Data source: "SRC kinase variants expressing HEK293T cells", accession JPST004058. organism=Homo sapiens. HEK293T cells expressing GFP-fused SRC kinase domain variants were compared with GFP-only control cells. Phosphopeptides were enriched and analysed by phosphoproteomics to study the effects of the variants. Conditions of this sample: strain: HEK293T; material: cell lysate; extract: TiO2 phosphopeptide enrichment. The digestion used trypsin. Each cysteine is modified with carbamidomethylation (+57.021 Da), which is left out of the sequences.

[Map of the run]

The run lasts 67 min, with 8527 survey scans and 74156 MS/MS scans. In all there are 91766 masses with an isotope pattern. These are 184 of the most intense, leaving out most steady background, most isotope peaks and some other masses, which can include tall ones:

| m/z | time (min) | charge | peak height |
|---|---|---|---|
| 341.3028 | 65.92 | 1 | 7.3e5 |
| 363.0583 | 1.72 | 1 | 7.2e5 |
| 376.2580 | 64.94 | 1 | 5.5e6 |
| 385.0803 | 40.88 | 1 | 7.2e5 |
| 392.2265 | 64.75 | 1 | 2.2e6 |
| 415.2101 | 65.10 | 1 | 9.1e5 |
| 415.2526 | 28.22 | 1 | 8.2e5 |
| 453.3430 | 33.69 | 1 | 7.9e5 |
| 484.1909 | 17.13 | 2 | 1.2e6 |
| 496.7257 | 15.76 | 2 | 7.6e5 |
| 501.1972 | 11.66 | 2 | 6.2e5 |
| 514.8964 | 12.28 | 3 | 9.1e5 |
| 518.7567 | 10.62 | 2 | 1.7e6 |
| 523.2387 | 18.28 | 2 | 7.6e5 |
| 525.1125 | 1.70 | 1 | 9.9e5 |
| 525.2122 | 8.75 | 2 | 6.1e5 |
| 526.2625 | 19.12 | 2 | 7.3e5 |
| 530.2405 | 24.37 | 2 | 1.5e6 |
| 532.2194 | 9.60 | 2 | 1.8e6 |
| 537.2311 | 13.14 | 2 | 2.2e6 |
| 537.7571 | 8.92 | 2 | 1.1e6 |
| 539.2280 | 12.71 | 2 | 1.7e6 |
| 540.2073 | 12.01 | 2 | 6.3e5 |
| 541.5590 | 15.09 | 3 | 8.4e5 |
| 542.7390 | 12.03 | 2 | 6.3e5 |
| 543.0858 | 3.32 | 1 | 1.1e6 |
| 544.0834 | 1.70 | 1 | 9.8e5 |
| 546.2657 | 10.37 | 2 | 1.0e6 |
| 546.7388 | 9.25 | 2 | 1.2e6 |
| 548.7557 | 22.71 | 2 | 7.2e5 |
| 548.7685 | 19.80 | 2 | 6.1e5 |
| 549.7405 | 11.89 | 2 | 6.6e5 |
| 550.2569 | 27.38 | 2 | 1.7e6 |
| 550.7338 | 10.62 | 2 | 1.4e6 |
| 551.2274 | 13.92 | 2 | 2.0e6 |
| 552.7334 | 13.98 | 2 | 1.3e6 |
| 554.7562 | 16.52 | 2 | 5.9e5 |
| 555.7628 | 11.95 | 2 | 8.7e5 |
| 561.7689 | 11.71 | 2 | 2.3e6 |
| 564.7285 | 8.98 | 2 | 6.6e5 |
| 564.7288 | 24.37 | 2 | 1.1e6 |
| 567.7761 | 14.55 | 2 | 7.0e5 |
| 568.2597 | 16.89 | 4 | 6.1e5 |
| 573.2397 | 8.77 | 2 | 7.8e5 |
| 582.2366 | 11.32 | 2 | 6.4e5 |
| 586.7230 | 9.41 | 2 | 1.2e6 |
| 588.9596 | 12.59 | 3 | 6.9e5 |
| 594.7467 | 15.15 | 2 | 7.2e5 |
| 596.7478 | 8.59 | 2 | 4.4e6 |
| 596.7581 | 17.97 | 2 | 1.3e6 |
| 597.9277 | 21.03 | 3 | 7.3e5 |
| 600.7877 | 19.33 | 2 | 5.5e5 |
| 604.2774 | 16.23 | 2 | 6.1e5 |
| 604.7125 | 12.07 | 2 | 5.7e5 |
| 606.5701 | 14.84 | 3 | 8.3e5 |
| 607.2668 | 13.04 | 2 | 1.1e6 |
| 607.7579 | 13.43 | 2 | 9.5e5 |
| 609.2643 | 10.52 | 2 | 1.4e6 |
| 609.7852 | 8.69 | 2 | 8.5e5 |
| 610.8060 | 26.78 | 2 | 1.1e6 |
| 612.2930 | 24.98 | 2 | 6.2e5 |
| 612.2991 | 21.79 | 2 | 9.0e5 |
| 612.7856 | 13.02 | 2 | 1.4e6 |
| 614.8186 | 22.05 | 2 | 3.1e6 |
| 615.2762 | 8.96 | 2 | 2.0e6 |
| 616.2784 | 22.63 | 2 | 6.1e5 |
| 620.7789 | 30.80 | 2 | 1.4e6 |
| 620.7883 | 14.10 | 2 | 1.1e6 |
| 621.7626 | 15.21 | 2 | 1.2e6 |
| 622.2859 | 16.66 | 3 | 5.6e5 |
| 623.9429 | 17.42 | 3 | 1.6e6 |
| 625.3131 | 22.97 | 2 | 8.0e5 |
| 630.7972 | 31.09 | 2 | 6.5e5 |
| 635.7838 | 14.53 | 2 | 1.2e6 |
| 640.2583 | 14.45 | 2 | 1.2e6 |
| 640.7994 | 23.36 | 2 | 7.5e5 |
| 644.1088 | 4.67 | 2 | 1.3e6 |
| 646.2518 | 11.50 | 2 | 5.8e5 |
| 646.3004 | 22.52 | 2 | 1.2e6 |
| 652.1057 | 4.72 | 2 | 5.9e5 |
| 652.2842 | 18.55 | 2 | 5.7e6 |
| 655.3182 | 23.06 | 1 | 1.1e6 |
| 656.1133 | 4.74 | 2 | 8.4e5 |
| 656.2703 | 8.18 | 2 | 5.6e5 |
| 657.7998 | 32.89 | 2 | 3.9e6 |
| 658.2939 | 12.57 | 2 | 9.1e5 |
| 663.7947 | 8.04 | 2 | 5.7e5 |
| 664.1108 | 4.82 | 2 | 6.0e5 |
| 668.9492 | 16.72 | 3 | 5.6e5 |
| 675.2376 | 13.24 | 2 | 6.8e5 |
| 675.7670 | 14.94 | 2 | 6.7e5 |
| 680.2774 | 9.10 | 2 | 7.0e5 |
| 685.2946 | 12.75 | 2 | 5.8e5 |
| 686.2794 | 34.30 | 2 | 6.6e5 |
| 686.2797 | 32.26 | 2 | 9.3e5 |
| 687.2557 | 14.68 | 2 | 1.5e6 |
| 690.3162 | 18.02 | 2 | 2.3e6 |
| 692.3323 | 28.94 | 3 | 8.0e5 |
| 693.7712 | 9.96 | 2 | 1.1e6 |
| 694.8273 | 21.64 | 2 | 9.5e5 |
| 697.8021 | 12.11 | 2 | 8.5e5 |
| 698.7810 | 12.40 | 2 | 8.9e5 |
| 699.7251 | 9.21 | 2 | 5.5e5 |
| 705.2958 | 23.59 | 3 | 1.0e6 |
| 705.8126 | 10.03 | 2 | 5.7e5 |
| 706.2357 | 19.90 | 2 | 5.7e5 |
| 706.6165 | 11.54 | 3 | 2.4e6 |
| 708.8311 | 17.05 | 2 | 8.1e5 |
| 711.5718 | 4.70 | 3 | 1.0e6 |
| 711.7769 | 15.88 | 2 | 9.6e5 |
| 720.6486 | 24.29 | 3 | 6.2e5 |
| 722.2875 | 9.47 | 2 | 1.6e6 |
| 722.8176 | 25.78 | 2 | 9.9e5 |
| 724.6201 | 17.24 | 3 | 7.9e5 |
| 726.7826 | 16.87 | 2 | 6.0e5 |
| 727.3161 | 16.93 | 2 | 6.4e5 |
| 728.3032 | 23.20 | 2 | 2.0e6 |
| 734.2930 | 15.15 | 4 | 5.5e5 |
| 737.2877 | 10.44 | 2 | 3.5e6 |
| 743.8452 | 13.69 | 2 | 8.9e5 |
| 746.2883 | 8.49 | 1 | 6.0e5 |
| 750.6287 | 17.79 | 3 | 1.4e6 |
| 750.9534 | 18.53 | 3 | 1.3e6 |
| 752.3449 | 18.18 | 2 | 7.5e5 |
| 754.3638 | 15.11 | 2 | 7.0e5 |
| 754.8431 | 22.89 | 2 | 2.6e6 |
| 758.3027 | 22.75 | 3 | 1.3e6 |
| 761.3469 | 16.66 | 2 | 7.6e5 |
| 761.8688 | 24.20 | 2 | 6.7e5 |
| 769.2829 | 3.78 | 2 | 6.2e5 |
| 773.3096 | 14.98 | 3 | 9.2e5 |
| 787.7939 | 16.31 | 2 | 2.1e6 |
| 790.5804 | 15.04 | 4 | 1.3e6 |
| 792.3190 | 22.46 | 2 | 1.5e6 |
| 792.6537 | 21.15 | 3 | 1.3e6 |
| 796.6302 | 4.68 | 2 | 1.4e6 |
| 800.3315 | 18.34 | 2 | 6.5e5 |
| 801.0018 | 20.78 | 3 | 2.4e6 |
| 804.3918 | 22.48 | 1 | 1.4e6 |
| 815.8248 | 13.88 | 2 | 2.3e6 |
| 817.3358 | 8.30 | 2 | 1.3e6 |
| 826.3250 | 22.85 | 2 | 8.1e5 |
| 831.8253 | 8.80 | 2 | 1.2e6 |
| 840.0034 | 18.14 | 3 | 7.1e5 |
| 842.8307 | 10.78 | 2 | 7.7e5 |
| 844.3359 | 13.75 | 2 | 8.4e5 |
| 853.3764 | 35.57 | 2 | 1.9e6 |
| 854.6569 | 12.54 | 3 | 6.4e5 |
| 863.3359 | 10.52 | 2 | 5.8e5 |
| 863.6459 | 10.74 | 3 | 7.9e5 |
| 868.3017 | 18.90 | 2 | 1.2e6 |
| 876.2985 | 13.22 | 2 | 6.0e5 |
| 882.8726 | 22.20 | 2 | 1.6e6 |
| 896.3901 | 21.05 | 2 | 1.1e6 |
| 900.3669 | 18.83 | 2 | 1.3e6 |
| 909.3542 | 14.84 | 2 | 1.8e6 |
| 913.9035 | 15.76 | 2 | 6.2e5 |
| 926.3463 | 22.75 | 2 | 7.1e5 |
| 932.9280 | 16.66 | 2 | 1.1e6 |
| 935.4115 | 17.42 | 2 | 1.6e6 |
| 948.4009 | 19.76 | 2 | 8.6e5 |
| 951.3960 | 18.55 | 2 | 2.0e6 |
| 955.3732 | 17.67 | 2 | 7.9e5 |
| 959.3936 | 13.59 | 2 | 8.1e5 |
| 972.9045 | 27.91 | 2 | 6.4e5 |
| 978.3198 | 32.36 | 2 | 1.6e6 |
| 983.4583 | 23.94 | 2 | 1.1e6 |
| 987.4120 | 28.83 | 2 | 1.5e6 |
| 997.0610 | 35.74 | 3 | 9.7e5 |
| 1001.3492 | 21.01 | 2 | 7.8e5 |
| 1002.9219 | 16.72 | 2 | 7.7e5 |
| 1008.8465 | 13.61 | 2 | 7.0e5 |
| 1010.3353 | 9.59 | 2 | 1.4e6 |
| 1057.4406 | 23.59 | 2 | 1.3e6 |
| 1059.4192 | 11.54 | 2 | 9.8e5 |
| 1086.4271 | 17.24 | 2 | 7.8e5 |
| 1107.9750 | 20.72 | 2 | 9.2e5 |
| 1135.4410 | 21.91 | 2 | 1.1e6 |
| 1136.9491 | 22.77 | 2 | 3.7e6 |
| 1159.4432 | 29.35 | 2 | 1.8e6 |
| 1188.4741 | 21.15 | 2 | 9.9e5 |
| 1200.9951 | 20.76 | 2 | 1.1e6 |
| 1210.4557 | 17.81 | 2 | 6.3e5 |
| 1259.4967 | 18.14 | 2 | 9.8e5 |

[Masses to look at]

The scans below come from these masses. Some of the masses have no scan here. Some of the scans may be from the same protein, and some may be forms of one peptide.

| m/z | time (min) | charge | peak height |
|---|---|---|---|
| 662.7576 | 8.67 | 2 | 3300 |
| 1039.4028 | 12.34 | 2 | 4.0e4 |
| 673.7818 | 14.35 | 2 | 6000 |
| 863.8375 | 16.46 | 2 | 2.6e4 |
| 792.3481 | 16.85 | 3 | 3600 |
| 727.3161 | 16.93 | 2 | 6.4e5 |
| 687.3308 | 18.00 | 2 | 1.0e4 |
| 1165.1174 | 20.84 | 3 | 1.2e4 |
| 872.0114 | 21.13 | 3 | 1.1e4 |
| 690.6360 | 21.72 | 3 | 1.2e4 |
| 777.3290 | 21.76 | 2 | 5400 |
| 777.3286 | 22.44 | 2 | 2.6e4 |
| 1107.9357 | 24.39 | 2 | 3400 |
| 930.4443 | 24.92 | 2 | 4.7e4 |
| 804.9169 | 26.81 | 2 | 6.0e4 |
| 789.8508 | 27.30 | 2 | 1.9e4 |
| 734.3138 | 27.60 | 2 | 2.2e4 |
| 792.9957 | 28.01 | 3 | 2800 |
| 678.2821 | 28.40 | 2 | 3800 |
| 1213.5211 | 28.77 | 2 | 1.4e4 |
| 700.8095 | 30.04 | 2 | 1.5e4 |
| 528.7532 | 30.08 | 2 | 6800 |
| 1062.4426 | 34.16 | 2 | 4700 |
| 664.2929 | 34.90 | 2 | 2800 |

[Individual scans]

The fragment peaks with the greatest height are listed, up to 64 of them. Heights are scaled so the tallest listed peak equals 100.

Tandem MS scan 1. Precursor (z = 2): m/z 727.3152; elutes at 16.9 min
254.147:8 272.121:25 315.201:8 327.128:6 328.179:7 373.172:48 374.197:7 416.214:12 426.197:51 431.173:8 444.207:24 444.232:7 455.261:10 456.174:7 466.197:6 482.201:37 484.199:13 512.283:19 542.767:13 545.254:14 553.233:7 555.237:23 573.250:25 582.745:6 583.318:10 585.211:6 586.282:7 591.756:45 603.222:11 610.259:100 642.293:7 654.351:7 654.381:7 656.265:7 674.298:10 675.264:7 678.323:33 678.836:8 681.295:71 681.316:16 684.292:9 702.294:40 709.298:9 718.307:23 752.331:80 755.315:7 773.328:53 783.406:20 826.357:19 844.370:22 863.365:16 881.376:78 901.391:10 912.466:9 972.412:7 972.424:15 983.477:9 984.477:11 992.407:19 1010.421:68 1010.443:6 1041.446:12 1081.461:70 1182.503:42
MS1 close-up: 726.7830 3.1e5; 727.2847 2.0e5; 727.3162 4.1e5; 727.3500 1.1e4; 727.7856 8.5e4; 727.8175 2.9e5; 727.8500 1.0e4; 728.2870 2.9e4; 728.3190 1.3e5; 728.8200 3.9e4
Putative IDs:
#1 GDVTAEEAAGAS(+79.97)PAK (prob. 99%)
Source protein: MARCKS-related protein (MARCKSL1, P49006)
Fragment annotation: y3 at 315.201 | y4 at 482.201 | y5 at 553.233 | y6 at 610.259 | y7 at 681.295 | y8 at 752.331 | y9 at 881.376 | y10 at 1010.421 | y11 at 1081.461 | y12 at 1182.503 | y12++ at 591.756 | b3 at 272.121 | b4 at 373.172 | b5 at 444.207 | b6 at 573.250 | b7 at 702.294 | b8 at 773.328 | b9 at 844.370 | b10 at 901.391 | b11 at 972.424 | y5-H3PO4 at 455.261 | y6-H3PO4 at 512.283 | y7-H3PO4 at 583.318 | y8-H3PO4 at 654.351 | y9-H3PO4 at 783.406 | y9-H2O at 863.365 | y10-H2O at 992.407 | y11-H3PO4 at 983.477 | y12-H3PO4++ at 542.767 | y12-H2O++ at 582.745 | b5-H2O at 426.197 | b6-H2O at 555.237 | b7-H2O at 684.292 | b8-H2O at 755.315 | b9-H2O at 826.357 | b12-H3PO4 at 1041.446 | a5 at 416.214 | a6 at 545.254 | a7 at 674.298 | precursor-H3PO4++ at 678.323 | precursor-H2O++ at 718.307 | y11-H3PO4 13C at 984.477

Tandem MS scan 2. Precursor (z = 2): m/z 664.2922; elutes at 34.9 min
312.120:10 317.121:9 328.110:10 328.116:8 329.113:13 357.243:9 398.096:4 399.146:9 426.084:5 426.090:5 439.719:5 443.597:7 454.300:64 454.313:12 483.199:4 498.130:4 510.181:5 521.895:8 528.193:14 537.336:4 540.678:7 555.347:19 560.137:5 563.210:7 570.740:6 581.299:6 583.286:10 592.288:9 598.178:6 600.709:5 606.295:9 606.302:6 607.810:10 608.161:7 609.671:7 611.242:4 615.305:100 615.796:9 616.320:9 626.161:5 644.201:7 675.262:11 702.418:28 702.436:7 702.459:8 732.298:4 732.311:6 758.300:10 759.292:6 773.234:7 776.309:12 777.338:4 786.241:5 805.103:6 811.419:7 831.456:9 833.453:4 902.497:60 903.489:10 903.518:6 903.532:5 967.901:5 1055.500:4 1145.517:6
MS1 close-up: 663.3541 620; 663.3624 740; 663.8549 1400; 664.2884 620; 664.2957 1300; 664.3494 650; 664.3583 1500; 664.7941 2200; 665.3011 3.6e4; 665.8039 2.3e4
Putative IDs:
#1 S(+79.97)EEAEFTPPLK (prob. 99%)
Source protein: DNA-directed RNA polymerase I subunit RPA43 (POLR1F, Q3B726)
Fragment annotation: y3 at 357.243 | y4 at 454.300 | y5 at 555.347 | y6 at 702.418 | y7 at 831.456 | y8 at 902.497 | b3 at 426.090 | b5 at 626.161 | b6 at 773.234 | y5-H2O at 537.336 | b3-H3PO4 at 328.116 | b4-H3PO4 at 399.146 | b5-H3PO4 at 528.193 | b5-H2O at 608.161 | b6-H3PO4 at 675.262 | b7-H3PO4 at 776.309 | a3 at 398.096 | precursor-H3PO4++ at 615.305

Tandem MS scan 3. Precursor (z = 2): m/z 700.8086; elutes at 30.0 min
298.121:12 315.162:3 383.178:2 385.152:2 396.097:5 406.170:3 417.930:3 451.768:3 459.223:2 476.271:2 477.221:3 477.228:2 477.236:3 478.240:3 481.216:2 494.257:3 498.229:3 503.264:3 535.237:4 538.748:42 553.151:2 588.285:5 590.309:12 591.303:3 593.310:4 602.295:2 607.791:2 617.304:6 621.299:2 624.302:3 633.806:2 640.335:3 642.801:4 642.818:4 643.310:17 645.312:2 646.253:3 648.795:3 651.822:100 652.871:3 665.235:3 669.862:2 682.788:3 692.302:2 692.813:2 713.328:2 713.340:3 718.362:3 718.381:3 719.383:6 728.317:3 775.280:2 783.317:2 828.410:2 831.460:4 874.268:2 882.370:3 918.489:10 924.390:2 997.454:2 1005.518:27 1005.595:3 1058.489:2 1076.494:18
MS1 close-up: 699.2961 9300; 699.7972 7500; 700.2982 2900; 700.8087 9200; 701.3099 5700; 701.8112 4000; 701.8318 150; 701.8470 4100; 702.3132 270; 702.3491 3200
Putative IDs:
#1 S(+79.97)PMSSLQISNEK (prob. 99%)
Source protein: Death domain-associated protein 6 (DAXX, Q9UER7)
Fragment annotation: y4 at 477.228 | y5 at 590.309 | y6 at 718.381 | y7 at 831.460 | y8 at 918.489 | y9 at 1005.518 | y9++ at 503.264 | y11++ at 617.304 | b3 at 396.097 | b8 at 924.390 | y4-H2O at 459.223 | y9-H2O++ at 494.257 | b3-H3PO4 at 298.121 | b4-H3PO4 at 385.152 | b6-H2O at 665.235 | b7-H3PO4 at 713.328 | precursor-H3PO4++ at 651.822 | precursor-NH3++ at 692.302

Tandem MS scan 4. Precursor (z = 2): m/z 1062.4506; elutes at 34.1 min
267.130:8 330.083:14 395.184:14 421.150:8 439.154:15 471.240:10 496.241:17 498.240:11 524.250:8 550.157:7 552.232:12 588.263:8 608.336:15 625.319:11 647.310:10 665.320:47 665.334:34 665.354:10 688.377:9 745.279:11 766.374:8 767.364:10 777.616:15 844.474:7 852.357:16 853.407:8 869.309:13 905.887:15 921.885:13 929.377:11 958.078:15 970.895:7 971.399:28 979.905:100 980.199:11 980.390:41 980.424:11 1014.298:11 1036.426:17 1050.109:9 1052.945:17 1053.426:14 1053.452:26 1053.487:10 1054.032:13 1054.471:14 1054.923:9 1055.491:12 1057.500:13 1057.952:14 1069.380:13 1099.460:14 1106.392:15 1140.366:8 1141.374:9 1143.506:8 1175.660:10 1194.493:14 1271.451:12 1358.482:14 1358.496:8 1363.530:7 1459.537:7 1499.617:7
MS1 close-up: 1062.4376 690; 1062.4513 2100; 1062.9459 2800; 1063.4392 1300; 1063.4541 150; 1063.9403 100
Putative IDs:
#1 HGDEIITSTTSNY(+79.97)ETQTF (prob. 80%)
#2 HGDEIITSTTS(+79.97)NYETQTF (prob. 15%)
The doubt is over which residue is modified.
Source protein: Pre-mRNA-processing-splicing factor 8 (PRPF8, Q6P2Q9)
Fragment annotation for the first candidate: y2 at 267.130 | y3 at 395.184 | y4 at 496.241 | y8 at 1069.380 | y10 at 1271.451 | y11 at 1358.496 | y12 at 1459.537 | b4 at 439.154 | b5 at 552.232 | b6 at 665.320 | b7 at 766.374 | b8 at 853.407 | b10 at 1055.491 | b13 at 1499.617 | b16++ at 929.377 | b17++ at 979.905 | b4-H2O at 421.150 | b6-H2O at 647.310 | b17-H2O++ at 970.895 | b17-NH3++ at 971.399 | precursor-H2O++ at 1053.426 | internal DEII at 471.240

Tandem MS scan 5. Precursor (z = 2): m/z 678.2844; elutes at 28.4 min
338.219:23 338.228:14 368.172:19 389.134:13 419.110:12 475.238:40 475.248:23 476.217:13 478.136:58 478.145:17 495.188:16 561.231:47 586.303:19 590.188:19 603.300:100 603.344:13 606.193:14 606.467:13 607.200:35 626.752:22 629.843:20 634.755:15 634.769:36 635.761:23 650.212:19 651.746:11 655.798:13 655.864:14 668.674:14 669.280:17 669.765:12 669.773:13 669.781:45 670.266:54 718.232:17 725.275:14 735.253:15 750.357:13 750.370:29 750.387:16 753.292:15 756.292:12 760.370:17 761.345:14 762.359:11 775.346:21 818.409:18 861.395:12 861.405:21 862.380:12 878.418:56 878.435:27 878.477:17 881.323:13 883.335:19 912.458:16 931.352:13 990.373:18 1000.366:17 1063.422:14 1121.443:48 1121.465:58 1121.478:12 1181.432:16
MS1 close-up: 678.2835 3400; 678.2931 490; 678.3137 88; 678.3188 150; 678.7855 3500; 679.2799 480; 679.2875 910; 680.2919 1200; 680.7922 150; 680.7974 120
Putative IDs:
#1 SFY(+79.97)QFQHYR (prob. 99%)
Source protein: Exosome RNA helicase MTR4 (MTREX, P42285)
Fragment annotation: y3 at 475.238 | y4 at 603.300 | y5 at 750.370 | y6 at 878.435 | y7 at 1121.465 | y7++ at 561.231 | y8++ at 634.769 | b3 at 478.136 | b4 at 606.193 | b6 at 881.323 | b8 at 1181.432 | y6-NH3 at 861.405 | b5-H2O at 735.253 | b7-H2O at 1000.366 | precursor-H2O++ at 669.280 | precursor-NH3++ at 669.765

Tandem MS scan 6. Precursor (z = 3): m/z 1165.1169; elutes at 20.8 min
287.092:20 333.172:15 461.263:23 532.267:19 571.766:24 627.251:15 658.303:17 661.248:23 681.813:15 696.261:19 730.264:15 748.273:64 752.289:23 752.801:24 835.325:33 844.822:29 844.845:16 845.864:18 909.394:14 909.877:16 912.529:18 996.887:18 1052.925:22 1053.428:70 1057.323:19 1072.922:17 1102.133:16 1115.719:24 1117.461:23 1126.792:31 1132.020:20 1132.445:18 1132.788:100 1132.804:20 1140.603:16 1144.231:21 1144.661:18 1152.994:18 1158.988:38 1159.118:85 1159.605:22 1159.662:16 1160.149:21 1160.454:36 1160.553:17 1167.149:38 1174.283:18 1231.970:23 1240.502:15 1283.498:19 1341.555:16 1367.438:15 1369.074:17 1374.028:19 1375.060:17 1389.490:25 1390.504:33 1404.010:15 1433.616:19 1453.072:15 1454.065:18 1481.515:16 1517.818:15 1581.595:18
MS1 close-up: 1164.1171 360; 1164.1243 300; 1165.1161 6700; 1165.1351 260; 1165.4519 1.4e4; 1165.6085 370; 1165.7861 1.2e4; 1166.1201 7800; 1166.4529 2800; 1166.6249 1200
Putative IDs:
#1 EGGGDSSASSPTEEEQEQGEIGACS(+79.97)DEGTAQEGK (prob. 35%)
#2 EGGGDSSASSPTEEEQEQGEIGACSDEGT(+79.97)AQEGK (prob. 25%)
The doubt is over which residue is modified.
Source protein: MARCKS-related protein (MARCKSL1, P49006), if the peptide is right
Fragment annotation for the first candidate: y3 at 333.172 | y5 at 532.267 | y13 at 1389.490 | y16++ at 844.822 | b8 at 661.248 | b9 at 748.273 | y20-H3PO4++ at 1052.925 | y21-H3PO4++ at 1117.461 | b9-H2O at 730.264 | precursor-H3PO4+++ at 1132.445 | precursor-H2O+++ at 1159.118 | y13 13C at 1390.504

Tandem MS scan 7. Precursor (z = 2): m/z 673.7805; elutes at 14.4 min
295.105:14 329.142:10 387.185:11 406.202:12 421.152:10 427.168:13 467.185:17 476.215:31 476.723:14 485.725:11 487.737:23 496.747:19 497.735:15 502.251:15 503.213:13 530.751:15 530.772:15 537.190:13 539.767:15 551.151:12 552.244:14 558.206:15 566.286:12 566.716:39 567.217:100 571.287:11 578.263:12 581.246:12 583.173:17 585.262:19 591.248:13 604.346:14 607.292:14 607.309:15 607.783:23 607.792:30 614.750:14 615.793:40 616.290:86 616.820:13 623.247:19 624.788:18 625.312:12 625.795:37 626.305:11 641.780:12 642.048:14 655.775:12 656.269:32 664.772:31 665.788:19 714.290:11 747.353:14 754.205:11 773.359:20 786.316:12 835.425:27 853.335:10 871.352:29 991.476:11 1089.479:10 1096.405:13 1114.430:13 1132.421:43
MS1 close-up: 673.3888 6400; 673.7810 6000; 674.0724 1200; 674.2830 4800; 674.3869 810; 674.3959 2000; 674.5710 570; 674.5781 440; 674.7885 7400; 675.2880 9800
Putative IDs:
#1 TLNM(+15.99)TTS(+79.97)PEEK (prob. 75%)
#2 TLNM(+15.99)T(+79.97)TSPEEK (prob. 10%)
#3 TLNM(+15.99)TT(+79.97)SPEEK (prob. 5%)
The doubt is over which residue is modified.
Source protein: GMP synthase [glutamine-hydrolyzing] (GMPS, P49915)
Fragment annotation for the first candidate: y4 at 502.251 | y7 at 871.352 | y9 at 1132.421 | y9++ at 566.716 | y10++ at 623.247 | b4 at 476.215 | y3-H2O at 387.185 | y7-H3PO4 at 773.359 | y7-H2O at 853.335 | y7-H2O++ at 427.168 | y9-H2O at 1114.430 | y9-NH3++ at 558.206 | y10-NH3++ at 614.750 | precursor-H3PO4++ at 624.788 | precursor-CH4SO++ at 641.780 | precursor-H2O++ at 664.772

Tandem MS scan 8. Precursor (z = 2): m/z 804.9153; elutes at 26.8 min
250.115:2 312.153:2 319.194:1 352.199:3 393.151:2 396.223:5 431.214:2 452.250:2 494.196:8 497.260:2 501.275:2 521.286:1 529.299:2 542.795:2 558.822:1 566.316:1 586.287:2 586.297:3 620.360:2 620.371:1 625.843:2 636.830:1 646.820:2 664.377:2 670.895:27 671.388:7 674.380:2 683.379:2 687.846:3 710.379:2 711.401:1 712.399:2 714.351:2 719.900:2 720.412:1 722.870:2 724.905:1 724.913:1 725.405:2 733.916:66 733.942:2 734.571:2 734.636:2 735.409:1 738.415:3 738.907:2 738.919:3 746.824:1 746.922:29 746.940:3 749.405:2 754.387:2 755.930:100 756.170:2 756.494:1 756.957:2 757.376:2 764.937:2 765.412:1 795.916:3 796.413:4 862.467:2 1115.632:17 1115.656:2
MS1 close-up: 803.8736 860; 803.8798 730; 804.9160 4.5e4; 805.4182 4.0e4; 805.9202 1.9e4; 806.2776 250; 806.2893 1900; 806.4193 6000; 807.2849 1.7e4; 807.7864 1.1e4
Putative IDs:
#1 TS(+79.97)PKPAVVETVTTAK (prob. 35%)
Source protein: Methionine--tRNA ligase, cytoplasmic (MARS1, P56192), if the peptide is right
Fragment annotation: y3 at 319.194 | y6 at 620.360 | y7 at 749.405 | y11 at 1115.632 | y13++ at 670.895 | y14++ at 754.387 | b4 at 494.196 | y10-NH3++ at 501.275 | b4-H3PO4 at 396.223 | b11-H2O++ at 586.287 | b14-H2O++ at 722.870 | precursor-H3PO4++ at 755.930 | precursor-H2O++ at 795.916 | precursor-NH3++ at 796.413 | internal S(+79.97)PK at 393.151 | internal ETVT at 431.214

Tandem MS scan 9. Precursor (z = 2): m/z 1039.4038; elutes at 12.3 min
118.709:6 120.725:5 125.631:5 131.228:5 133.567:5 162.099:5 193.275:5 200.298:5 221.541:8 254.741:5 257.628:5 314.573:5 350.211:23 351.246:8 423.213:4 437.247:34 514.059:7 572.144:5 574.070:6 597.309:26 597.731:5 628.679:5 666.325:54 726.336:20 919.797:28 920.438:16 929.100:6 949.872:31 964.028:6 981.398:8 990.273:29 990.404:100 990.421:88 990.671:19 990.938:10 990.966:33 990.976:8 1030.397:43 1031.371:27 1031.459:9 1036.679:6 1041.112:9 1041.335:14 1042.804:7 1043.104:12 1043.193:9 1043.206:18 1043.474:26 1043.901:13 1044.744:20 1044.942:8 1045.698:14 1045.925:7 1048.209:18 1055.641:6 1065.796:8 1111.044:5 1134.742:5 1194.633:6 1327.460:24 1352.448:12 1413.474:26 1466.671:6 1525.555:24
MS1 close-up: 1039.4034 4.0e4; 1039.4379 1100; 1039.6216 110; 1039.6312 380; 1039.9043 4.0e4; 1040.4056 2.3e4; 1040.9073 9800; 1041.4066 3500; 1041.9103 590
Putative IDs:
#1 HIVSNDSS(+79.97)DSDDESHEPK (prob. 20%)
#2 HIVSNDSSDS(+79.97)DDESHEPK (prob. 20%)
#3 HIVSNDS(+79.97)SDSDDESHEPK (prob. 15%)
The doubt is over which residue is modified.
Source protein: Cytosolic phospholipase A2 (PLA2G4A, P47712), if the peptide is right
Fragment annotation for the first candidate: y5 at 597.309 | y6 at 726.336 | b3 at 350.211 | b4 at 437.247 | b6 at 666.325 | b12 at 1352.448 | precursor-H3PO4++ at 990.421 | precursor-H2O++ at 1030.397

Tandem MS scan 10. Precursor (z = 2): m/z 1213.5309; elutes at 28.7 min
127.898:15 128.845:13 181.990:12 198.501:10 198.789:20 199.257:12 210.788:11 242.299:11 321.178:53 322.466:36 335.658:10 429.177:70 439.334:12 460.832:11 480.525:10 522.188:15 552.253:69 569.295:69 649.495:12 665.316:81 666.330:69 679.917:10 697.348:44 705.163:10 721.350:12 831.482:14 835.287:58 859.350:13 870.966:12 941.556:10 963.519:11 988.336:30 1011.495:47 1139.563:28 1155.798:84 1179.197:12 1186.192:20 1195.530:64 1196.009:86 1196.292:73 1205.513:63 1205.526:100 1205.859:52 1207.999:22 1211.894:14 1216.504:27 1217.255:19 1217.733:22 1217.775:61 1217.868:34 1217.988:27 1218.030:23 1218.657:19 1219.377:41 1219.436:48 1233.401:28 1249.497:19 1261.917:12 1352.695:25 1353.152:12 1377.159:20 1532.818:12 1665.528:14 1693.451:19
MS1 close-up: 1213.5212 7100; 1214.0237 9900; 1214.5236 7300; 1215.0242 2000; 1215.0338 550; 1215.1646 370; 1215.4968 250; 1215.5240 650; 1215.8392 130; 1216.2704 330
Putative IDs:
#1 HGDEIITSTTSNY(+79.97)ETQTFSSK (prob. 45%)
Source protein: Pre-mRNA-processing-splicing factor 8 (PRPF8, Q6P2Q9), if the peptide is right
Fragment annotation: y3 at 321.178 | y5 at 569.295 | y6 at 697.348 | b6 at 665.316

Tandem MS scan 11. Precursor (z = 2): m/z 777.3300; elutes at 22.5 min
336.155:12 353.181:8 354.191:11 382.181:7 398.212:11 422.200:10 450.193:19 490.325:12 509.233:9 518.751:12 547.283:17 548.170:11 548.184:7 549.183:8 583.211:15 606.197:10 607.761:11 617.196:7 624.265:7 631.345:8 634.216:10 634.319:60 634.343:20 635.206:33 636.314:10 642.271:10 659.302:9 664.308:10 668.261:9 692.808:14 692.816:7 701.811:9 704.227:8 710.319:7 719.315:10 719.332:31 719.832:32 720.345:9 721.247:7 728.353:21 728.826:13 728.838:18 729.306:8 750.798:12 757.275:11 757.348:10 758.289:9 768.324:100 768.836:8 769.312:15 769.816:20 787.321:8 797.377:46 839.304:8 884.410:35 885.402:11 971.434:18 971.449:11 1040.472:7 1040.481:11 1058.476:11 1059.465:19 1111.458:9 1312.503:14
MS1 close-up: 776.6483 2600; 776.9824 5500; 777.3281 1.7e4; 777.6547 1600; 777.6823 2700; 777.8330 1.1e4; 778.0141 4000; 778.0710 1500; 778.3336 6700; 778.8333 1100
Putative IDs:
#1 QLSS(+79.97)SSSYSGDISR (prob. 50%)
#2 QLS(+79.97)SSSSYSGDISR (prob. 35%)
#3 QLSSS(+79.97)SSYSGDISR (prob. 10%)
The doubt is over which residue is modified.
Source protein: Multidrug resistance-associated protein 1 (ABCC1, P33527)
Fragment annotation for the first candidate: y5 at 547.283 | y6 at 634.319 | y7 at 797.377 | y8 at 884.410 | y9 at 971.449 | y10 at 1058.476 | y12 at 1312.503 | b5 at 583.211 | b7 at 757.275 | y10-H2O at 1040.472 | y12-H3PO4++ at 607.761 | y13-H3PO4++ at 664.308 | b7-H3PO4 at 659.302 | precursor-H2O++ at 768.324

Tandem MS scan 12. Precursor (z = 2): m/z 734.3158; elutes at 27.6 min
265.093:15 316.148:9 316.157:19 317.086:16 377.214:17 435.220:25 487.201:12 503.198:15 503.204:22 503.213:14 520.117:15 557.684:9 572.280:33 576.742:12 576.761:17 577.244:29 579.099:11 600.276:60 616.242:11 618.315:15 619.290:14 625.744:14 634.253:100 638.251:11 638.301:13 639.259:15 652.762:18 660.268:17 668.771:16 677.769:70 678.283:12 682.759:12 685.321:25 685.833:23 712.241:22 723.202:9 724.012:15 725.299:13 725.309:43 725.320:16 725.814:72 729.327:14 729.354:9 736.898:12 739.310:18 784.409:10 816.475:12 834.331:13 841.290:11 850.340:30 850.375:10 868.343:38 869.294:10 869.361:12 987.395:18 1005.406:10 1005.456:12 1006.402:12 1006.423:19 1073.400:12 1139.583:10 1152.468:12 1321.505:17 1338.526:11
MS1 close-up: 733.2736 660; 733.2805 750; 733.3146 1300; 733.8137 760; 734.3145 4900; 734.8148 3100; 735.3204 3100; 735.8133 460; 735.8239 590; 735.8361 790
Putative IDs:
#1 ISDFHETY(+79.97)TFK (prob. 99%)
Source protein: BCL-6 corepressor (BCOR, Q6W2J9)
Fragment annotation: y4 at 638.251 | y5 at 739.310 | y6 at 868.343 | y7 at 1005.406 | y7++ at 503.204 | y8 at 1152.468 | y8++ at 576.742 | y9++ at 634.253 | y10++ at 677.769 | b3 at 316.148 | b5 at 600.276 | b6 at 729.327 | b8 at 1073.400 | b10 at 1321.505 | y3-H2O at 377.214 | y6-H2O at 850.340 | y7-H2O at 987.395 | y9-NH3++ at 625.744 | y10-H2O++ at 668.771 | a5 at 572.280 | precursor-H3PO4++ at 685.321 | precursor-H2O++ at 725.309 | precursor-H2O++ 13C at 725.814

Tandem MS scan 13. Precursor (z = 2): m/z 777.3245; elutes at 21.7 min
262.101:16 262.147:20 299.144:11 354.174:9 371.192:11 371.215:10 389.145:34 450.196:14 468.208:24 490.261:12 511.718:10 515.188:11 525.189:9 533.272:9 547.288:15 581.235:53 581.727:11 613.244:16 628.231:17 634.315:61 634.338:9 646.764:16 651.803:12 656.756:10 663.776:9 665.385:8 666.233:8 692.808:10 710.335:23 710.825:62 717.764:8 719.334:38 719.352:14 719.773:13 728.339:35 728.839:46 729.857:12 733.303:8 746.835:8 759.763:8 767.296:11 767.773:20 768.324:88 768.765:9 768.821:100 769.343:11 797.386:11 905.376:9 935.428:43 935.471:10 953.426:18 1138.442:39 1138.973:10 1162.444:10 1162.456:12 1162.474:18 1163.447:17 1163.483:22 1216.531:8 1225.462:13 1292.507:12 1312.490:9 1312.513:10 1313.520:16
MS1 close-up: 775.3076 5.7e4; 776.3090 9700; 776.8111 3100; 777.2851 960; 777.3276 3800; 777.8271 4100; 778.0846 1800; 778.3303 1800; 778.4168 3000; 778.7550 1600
Putative IDs:
#1 QLSSSSS(+79.97)YSGDISR (prob. 55%)
#2 QLSSSS(+79.97)SYSGDISR (prob. 40%)
The doubt is over which residue is modified.
Source protein: Multidrug resistance-associated protein 1 (ABCC1, P33527)
Fragment annotation for the first candidate: y2 at 262.147 | y4 at 490.261 | y5 at 547.288 | y6 at 634.315 | y7 at 797.386 | y10 at 1138.442 | y11 at 1225.462 | y11++ at 613.244 | y12 at 1312.513 | y12++ at 656.756 | b12 at 1292.507 | y9-H3PO4 at 953.426 | precursor-H3PO4++ at 728.339 | precursor-H2O++ at 768.324 | precursor-NH3++ at 768.821 | internal SSS at 262.101 | precursor-H3PO4++ 13C at 728.839 | y12 13C at 1313.520

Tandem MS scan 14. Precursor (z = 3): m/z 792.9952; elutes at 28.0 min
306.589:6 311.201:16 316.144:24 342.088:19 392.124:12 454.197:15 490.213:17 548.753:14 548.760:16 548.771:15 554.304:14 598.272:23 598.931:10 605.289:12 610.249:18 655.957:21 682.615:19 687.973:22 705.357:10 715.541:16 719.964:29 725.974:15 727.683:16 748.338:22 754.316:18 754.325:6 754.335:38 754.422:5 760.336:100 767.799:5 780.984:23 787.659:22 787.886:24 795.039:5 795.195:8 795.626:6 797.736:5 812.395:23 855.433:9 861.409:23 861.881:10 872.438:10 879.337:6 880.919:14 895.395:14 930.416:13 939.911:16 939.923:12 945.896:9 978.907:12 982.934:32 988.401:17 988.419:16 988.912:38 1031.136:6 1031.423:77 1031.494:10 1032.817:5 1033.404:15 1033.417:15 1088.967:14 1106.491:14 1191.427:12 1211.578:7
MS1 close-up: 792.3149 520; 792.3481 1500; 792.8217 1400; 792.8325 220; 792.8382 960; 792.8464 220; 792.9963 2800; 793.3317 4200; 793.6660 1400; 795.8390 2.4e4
Putative IDs:
#1 SDLSSS(+79.97)SGS(+79.97)LSLSHGSSSLEHR (prob. 25%)
#2 SDLSSSS(+79.97)GS(+79.97)LSLSHGSSSLEHR (prob. 20%)
#3 SDLSSS(+79.97)S(+79.97)GSLSLSHGSSSLEHR (prob. 20%)
The doubt is over which residue is modified.
Source protein: Rho guanine nucleotide exchange factor 10 (ARHGEF10, O15013), if the peptide is right
Fragment annotation for the first candidate: y4 at 554.304 | y10++ at 548.760 | y13++ at 705.357 | y19++ at 1031.423 | b3 at 316.144 | b5 at 490.213 | b20++ at 1033.404 | y17-H3PO4++ at 895.395 | y18-H2O++ at 978.907 | precursor-H3PO4+++ at 760.336

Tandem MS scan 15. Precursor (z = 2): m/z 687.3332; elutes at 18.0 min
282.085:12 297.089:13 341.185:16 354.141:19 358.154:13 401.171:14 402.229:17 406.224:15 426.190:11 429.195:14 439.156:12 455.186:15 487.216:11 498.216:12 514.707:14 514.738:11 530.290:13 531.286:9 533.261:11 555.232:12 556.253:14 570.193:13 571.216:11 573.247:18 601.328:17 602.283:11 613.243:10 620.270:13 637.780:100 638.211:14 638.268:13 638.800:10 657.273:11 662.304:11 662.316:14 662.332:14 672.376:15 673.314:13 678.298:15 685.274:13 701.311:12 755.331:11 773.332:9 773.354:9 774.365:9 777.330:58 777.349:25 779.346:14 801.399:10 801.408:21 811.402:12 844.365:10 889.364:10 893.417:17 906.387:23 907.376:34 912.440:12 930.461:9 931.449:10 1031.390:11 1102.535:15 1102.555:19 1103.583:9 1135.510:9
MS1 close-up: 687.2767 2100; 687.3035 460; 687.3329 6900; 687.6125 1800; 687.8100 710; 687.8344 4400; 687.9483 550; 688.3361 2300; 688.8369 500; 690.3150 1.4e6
Against scan 1, the neutral mass is about 79.96 Da lighter. The peaks in common include scan 1's b6, b8 and b9. Shifted by that mass: that scan's y4 to 402.229, y6 to 530.290, y7 to 601.328, y8 to 672.376, y9 to 801.408.
Putative IDs:
#1 GDVTAEEAAGASPAK (prob. 99%)
Source protein: MARCKS-related protein (MARCKSL1, P49006)
Fragment annotation: y4 at 402.229 | y6 at 530.290 | y7 at 601.328 | y8 at 672.376 | y9 at 801.408 | y10 at 930.461 | y12 at 1102.535 | b6 at 573.247 | b8 at 773.332 | b9 at 844.365 | y10-H2O at 912.440 | b6-H2O at 555.232 | b8-H2O at 755.331

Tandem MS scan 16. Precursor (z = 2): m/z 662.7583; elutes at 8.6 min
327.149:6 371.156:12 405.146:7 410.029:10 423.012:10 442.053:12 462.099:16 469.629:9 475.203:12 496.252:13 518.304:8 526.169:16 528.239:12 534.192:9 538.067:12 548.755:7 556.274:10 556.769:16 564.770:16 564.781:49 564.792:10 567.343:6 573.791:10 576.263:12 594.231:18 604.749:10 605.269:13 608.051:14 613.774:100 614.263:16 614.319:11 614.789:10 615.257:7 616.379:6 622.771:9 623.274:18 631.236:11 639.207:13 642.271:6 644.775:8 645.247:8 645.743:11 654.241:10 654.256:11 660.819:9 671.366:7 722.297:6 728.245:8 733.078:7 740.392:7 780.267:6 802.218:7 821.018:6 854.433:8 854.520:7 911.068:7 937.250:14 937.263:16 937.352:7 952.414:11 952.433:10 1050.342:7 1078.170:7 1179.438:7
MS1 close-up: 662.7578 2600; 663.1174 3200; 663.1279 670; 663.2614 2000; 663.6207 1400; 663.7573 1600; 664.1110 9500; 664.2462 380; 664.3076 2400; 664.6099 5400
Putative IDs:
#1 HHNS(+79.97)T(+79.97)AELQK (prob. 99%)
Source protein: Multidrug resistance-associated protein 1 (ABCC1, P33527)
Fragment annotation: y9++ at 594.231 | b7 at 937.263 | b8 at 1050.342 | y6-H3PO4 at 671.366 | y8-H3PO4 at 952.414 | b3-H2O at 371.156 | b5-H3PO4 at 639.207 | precursor-H3PO4++ at 613.774 | precursor-NH3++ at 654.241

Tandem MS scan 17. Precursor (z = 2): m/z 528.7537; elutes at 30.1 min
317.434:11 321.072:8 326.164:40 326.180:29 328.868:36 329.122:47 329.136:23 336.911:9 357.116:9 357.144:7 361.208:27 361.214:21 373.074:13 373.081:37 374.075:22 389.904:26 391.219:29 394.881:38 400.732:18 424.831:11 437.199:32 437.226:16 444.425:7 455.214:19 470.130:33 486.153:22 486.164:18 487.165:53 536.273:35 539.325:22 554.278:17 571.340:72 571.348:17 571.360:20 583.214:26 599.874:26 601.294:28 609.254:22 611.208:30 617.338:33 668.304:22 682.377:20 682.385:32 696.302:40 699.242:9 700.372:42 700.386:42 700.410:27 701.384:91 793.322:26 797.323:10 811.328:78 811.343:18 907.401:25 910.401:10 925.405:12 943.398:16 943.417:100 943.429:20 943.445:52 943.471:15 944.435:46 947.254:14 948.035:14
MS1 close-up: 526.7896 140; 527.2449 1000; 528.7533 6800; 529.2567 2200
Putative IDs:
#1 IY(+79.97)EPLDVK (prob. 99%)
Source protein: Cytosolic phospholipase A2 (PLA2G4A, P47712)
Fragment annotation: y3 at 361.208 | y5 at 571.348 | y6 at 700.386 | y7 at 943.417 | b2 at 357.116 | b3 at 486.164 | b4 at 583.214 | b5 at 696.302 | b6 at 811.328 | b7 at 910.401 | y6-H2O at 682.377 | y7-H2O at 925.405 | b6-H2O at 793.322 | a2 at 329.122 | a5 at 668.304 | internal EPLD at 455.214 | internal Y(+79.97)EP at 470.130

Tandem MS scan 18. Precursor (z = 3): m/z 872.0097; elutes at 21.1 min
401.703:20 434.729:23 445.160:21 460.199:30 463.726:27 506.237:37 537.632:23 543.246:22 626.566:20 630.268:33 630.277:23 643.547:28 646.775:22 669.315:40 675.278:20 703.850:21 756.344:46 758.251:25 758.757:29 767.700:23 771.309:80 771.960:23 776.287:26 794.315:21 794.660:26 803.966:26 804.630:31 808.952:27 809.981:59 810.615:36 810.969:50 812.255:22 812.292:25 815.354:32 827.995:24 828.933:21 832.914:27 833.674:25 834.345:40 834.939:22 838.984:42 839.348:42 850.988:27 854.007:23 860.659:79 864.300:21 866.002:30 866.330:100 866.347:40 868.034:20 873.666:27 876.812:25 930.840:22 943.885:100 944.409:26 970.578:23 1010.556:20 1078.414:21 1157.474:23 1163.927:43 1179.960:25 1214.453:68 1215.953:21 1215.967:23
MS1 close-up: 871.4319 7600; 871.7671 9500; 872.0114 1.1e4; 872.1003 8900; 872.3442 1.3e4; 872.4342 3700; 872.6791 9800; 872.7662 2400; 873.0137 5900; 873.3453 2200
Putative IDs:
#1 VSTGDTS(+79.97)PCGTEEDSSPASPMHER (prob. 75%)
#2 VSTGDT(+79.97)SPCGTEEDSSPASPMHER (prob. 10%)
The doubt is over which residue is modified.
Source protein: Uncharacterized protein KIAA0930 (KIAA0930, Q6ICG6)
Fragment annotation for the first candidate: y5 at 669.315 | y6 at 756.344 | y9++ at 506.237 | y15++ at 815.354 | y17++ at 943.885 | y21++ at 1163.927 | y21+++ at 776.287 | y22++ at 1214.453 | y23+++ at 838.984 | b5 at 460.199 | b6-H2O at 543.246 | b7-H3PO4 at 630.277 | precursor-H3PO4+++ at 839.348 | precursor-H2O+++ at 866.002 | precursor-NH3+++ at 866.330

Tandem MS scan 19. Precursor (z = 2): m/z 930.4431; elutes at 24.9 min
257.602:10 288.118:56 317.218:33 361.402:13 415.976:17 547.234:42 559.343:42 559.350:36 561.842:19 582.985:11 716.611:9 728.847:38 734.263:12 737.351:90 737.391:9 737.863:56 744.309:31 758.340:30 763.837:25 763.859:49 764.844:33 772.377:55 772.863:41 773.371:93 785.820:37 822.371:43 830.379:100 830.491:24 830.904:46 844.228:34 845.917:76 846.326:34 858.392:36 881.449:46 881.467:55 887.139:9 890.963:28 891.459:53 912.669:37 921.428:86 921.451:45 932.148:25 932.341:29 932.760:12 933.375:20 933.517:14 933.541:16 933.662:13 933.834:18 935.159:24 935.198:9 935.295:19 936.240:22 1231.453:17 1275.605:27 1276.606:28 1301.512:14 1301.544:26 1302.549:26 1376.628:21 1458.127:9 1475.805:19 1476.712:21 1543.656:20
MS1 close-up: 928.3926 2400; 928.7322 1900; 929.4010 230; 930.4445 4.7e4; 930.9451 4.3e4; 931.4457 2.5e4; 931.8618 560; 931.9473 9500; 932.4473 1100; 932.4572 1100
Putative IDs:
#1 VTDAPTY(+79.97)TTRDELVAK (prob. 80%)
Source protein: CDKN2A-interacting protein (CDKN2AIP, Q9NXV6), if the peptide is right
Fragment annotation: y3 at 317.218 | y5 at 559.343 | y10 at 1275.605 | y11 at 1376.628 | y12++ at 737.351 | y13++ at 772.863 | y14++ at 830.379 | b11 at 1301.544 | b13 at 1543.656 | y12-NH3++ at 728.847 | y13-H2O++ at 763.859 | b13-NH3++ at 763.837 | precursor-H3PO4++ at 881.449 | precursor-H2O++ at 921.428 | internal TDA at 288.118 | y10 13C at 1276.606 | b11 13C at 1302.549

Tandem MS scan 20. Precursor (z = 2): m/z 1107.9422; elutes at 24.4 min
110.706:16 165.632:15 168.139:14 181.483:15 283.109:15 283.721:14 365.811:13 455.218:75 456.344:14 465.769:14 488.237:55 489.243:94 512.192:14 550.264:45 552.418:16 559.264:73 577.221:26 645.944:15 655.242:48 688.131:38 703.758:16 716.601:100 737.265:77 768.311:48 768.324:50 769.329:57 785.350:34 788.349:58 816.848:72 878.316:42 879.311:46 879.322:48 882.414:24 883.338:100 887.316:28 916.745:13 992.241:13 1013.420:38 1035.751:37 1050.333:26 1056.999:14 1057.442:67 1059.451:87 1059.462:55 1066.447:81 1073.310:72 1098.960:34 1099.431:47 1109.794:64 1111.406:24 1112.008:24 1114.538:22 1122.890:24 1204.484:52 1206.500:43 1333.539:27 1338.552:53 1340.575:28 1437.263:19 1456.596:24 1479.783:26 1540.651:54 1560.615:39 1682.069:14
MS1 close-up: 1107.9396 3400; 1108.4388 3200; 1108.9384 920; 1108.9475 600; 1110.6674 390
Putative IDs:
#1 ETCVSGEDPTQGADLS(+79.97)PDEK (prob. 90%)
Source protein: A-kinase anchor protein 12 (AKAP12, Q02952)
Fragment annotation: y4 at 488.237 | y5 at 655.242 | y6 at 768.324 | y7 at 883.338 | b5 at 577.221 | b8 at 878.316 | b11 at 1204.484 | y15-H3PO4 at 1540.651 | precursor-NH3++ at 1099.431

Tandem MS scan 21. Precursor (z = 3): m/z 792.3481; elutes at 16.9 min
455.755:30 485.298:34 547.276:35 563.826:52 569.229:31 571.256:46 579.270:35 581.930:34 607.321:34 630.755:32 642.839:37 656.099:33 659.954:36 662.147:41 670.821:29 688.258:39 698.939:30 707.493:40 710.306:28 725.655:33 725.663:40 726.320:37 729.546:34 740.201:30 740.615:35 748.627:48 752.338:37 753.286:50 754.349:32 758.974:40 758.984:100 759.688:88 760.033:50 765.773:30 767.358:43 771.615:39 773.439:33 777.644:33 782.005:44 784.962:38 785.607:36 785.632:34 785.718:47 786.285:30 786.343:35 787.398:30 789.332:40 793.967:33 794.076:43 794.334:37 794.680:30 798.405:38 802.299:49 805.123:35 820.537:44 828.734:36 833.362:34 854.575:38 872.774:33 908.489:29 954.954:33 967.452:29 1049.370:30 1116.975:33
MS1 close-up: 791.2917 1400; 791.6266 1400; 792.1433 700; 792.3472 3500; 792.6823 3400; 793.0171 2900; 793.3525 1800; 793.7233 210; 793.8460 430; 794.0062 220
Putative IDs:
#1 DSHEQLNNTSSSS(+79.97)PQHLSAQK (prob. 40%)
#2 DSHEQLNNTSSS(+79.97)SPQHLSAQK (prob. 5%)
The doubt is over which residue is modified.
Source protein: Potassium voltage-gated channel subfamily B member 2 (KCNB2, Q92953), if the peptide is right
Fragment annotation for the first candidate: y8 at 908.489 | y15++ at 833.362 | b6 at 710.306 | precursor-H3PO4+++ at 759.688 | precursor-H2O+++ at 786.343

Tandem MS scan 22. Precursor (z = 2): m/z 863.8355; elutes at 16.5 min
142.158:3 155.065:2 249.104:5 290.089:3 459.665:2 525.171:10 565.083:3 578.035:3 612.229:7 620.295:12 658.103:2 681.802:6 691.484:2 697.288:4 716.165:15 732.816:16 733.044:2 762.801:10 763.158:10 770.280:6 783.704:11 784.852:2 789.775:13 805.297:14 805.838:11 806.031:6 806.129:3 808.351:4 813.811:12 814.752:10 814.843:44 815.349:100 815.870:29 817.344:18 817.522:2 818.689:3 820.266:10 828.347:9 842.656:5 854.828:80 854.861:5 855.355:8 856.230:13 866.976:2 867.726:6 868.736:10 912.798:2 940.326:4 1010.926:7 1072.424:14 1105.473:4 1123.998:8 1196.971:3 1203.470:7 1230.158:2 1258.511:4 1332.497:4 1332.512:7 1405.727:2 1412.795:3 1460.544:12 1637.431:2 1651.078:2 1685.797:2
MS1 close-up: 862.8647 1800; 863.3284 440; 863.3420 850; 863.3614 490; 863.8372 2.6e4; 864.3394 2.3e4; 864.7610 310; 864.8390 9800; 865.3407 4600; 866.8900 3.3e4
Putative IDs:
#1 EHQEMDEGSQS(+79.97)LEK (prob. 70%)
#2 EHQEMDEGS(+79.97)QSLEK (prob. 20%)
The doubt is over which residue is modified.
Source protein: Protein ELYS (AHCTF1, Q8WYP5)
Fragment annotation for the first candidate: y7 at 828.347 | y9 at 1072.424 | y10 at 1203.470 | y11 at 1332.497 | y12 at 1460.544 | b6 at 770.280 | y10-H3PO4 at 1105.473 | y12-H3PO4++ at 681.802 | precursor-H3PO4++ at 814.843 | precursor-H2O++ at 854.828

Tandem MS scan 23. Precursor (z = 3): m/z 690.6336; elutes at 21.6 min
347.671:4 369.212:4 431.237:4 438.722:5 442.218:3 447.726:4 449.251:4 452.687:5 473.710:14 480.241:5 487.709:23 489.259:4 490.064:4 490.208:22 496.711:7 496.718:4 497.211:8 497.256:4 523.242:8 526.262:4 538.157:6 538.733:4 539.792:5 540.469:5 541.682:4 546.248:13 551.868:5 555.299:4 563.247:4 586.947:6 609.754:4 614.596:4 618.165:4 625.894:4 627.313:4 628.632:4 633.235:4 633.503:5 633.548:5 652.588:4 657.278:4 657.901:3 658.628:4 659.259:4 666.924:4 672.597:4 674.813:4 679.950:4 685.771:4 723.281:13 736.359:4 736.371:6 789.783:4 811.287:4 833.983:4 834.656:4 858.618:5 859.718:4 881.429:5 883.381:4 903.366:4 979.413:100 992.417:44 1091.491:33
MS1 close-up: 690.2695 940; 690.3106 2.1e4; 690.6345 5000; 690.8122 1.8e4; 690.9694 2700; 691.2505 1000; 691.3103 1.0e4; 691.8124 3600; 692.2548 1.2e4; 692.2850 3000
Putative IDs:
#1 RSSQPS(+79.97)PTAVPASDS(+79.97)PPTK (prob. 35%)
#2 RSS(+79.97)QPSPTAVPASDS(+79.97)PPTK (prob. 5%)
#3 RSSQPS(+79.97)PTAVPAS(+79.97)DSPPTK (prob. 5%)
The doubt is over which residue is modified.
Source protein: MAP7 domain-containing protein 1 (MAP7D1, Q3KQU3), if the peptide is right
Fragment annotation for the first candidate: y9 at 979.413 | y9++ at 490.208 | b6 at 723.281 | b9 at 992.417 | b9++ at 496.711 | b10 at 1091.491 | b10++ at 546.248 | y9-H3PO4 at 881.429 | b8-H2O at 903.366 | b8-NH3++ at 452.687 | b9-H3PO4++ at 447.726 | b9-H2O++ at 487.709 | b10-H3PO4++ at 497.256 | internal PTAV at 369.212 | internal PASDS(+79.97) at 538.157 | b9++ 13C at 497.211

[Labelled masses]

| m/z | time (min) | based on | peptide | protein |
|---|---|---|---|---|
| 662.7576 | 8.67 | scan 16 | HHNS(+79.97)T(+79.97)AELQK | ABCC1 |
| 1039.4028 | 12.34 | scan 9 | HIVSNDSS(+79.97)DSDDESHEPK (only a guess) | PLA2G4A, if the peptide is right |
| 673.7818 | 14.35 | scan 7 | TLNM(+15.99)TTS(+79.97)PEEK (site uncertain) | GMPS |
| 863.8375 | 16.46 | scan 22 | EHQEMDEGSQS(+79.97)LEK (site uncertain) | AHCTF1 |
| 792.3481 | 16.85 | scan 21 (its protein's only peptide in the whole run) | DSHEQLNNTSSSS(+79.97)PQHLSAQK (only a guess) | KCNB2, if the peptide is right (rests on one peptide) |
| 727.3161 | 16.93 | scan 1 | GDVTAEEAAGAS(+79.97)PAK | MARCKSL1 |
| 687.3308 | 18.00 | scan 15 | GDVTAEEAAGASPAK | MARCKSL1 |
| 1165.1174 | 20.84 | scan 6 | EGGGDSSASSPTEEEQEQGEIGACS(+79.97)DEGTAQEGK (only a guess) | MARCKSL1, if the peptide is right |
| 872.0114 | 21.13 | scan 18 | VSTGDTS(+79.97)PCGTEEDSSPASPMHER (site uncertain) | KIAA0930 |
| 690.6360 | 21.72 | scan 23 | RSSQPS(+79.97)PTAVPASDS(+79.97)PPTK (only a guess) | MAP7D1, if the peptide is right |
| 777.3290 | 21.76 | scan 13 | QLSSSSS(+79.97)YSGDISR (site uncertain) | ABCC1 |
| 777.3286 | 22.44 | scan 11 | QLSS(+79.97)SSSYSGDISR (site uncertain) | ABCC1 |
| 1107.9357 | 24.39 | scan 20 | ETCVSGEDPTQGADLS(+79.97)PDEK | AKAP12 |
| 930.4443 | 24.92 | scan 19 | VTDAPTY(+79.97)TTRDELVAK (uncertain) | CDKN2AIP, if the peptide is right |
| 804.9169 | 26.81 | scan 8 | TS(+79.97)PKPAVVETVTTAK (only a guess) | MARS1, if the peptide is right |
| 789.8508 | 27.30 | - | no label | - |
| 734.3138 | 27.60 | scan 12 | ISDFHETY(+79.97)TFK | BCOR |
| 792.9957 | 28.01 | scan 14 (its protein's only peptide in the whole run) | SDLSSS(+79.97)SGS(+79.97)LSLSHGSSSLEHR (only a guess) | ARHGEF10, if the peptide is right (rests on one peptide) |
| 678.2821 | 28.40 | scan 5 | SFY(+79.97)QFQHYR | MTREX |
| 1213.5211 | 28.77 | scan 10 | HGDEIITSTTSNY(+79.97)ETQTFSSK (only a guess) | PRPF8, if the peptide is right |
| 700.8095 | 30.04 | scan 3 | S(+79.97)PMSSLQISNEK | DAXX |
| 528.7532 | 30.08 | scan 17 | IY(+79.97)EPLDVK | PLA2G4A |
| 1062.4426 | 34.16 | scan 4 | HGDEIITSTTSNY(+79.97)ETQTF (site uncertain) | PRPF8 |
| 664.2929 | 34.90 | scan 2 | S(+79.97)EEAEFTPPLK | POLR1F |

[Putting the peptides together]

- Scans 11, 13 and 16: 2 peptides of Multidrug resistance-associated protein 1 (ABCC1, P33527). These scans cover residues 913-936 of its 1531 residues.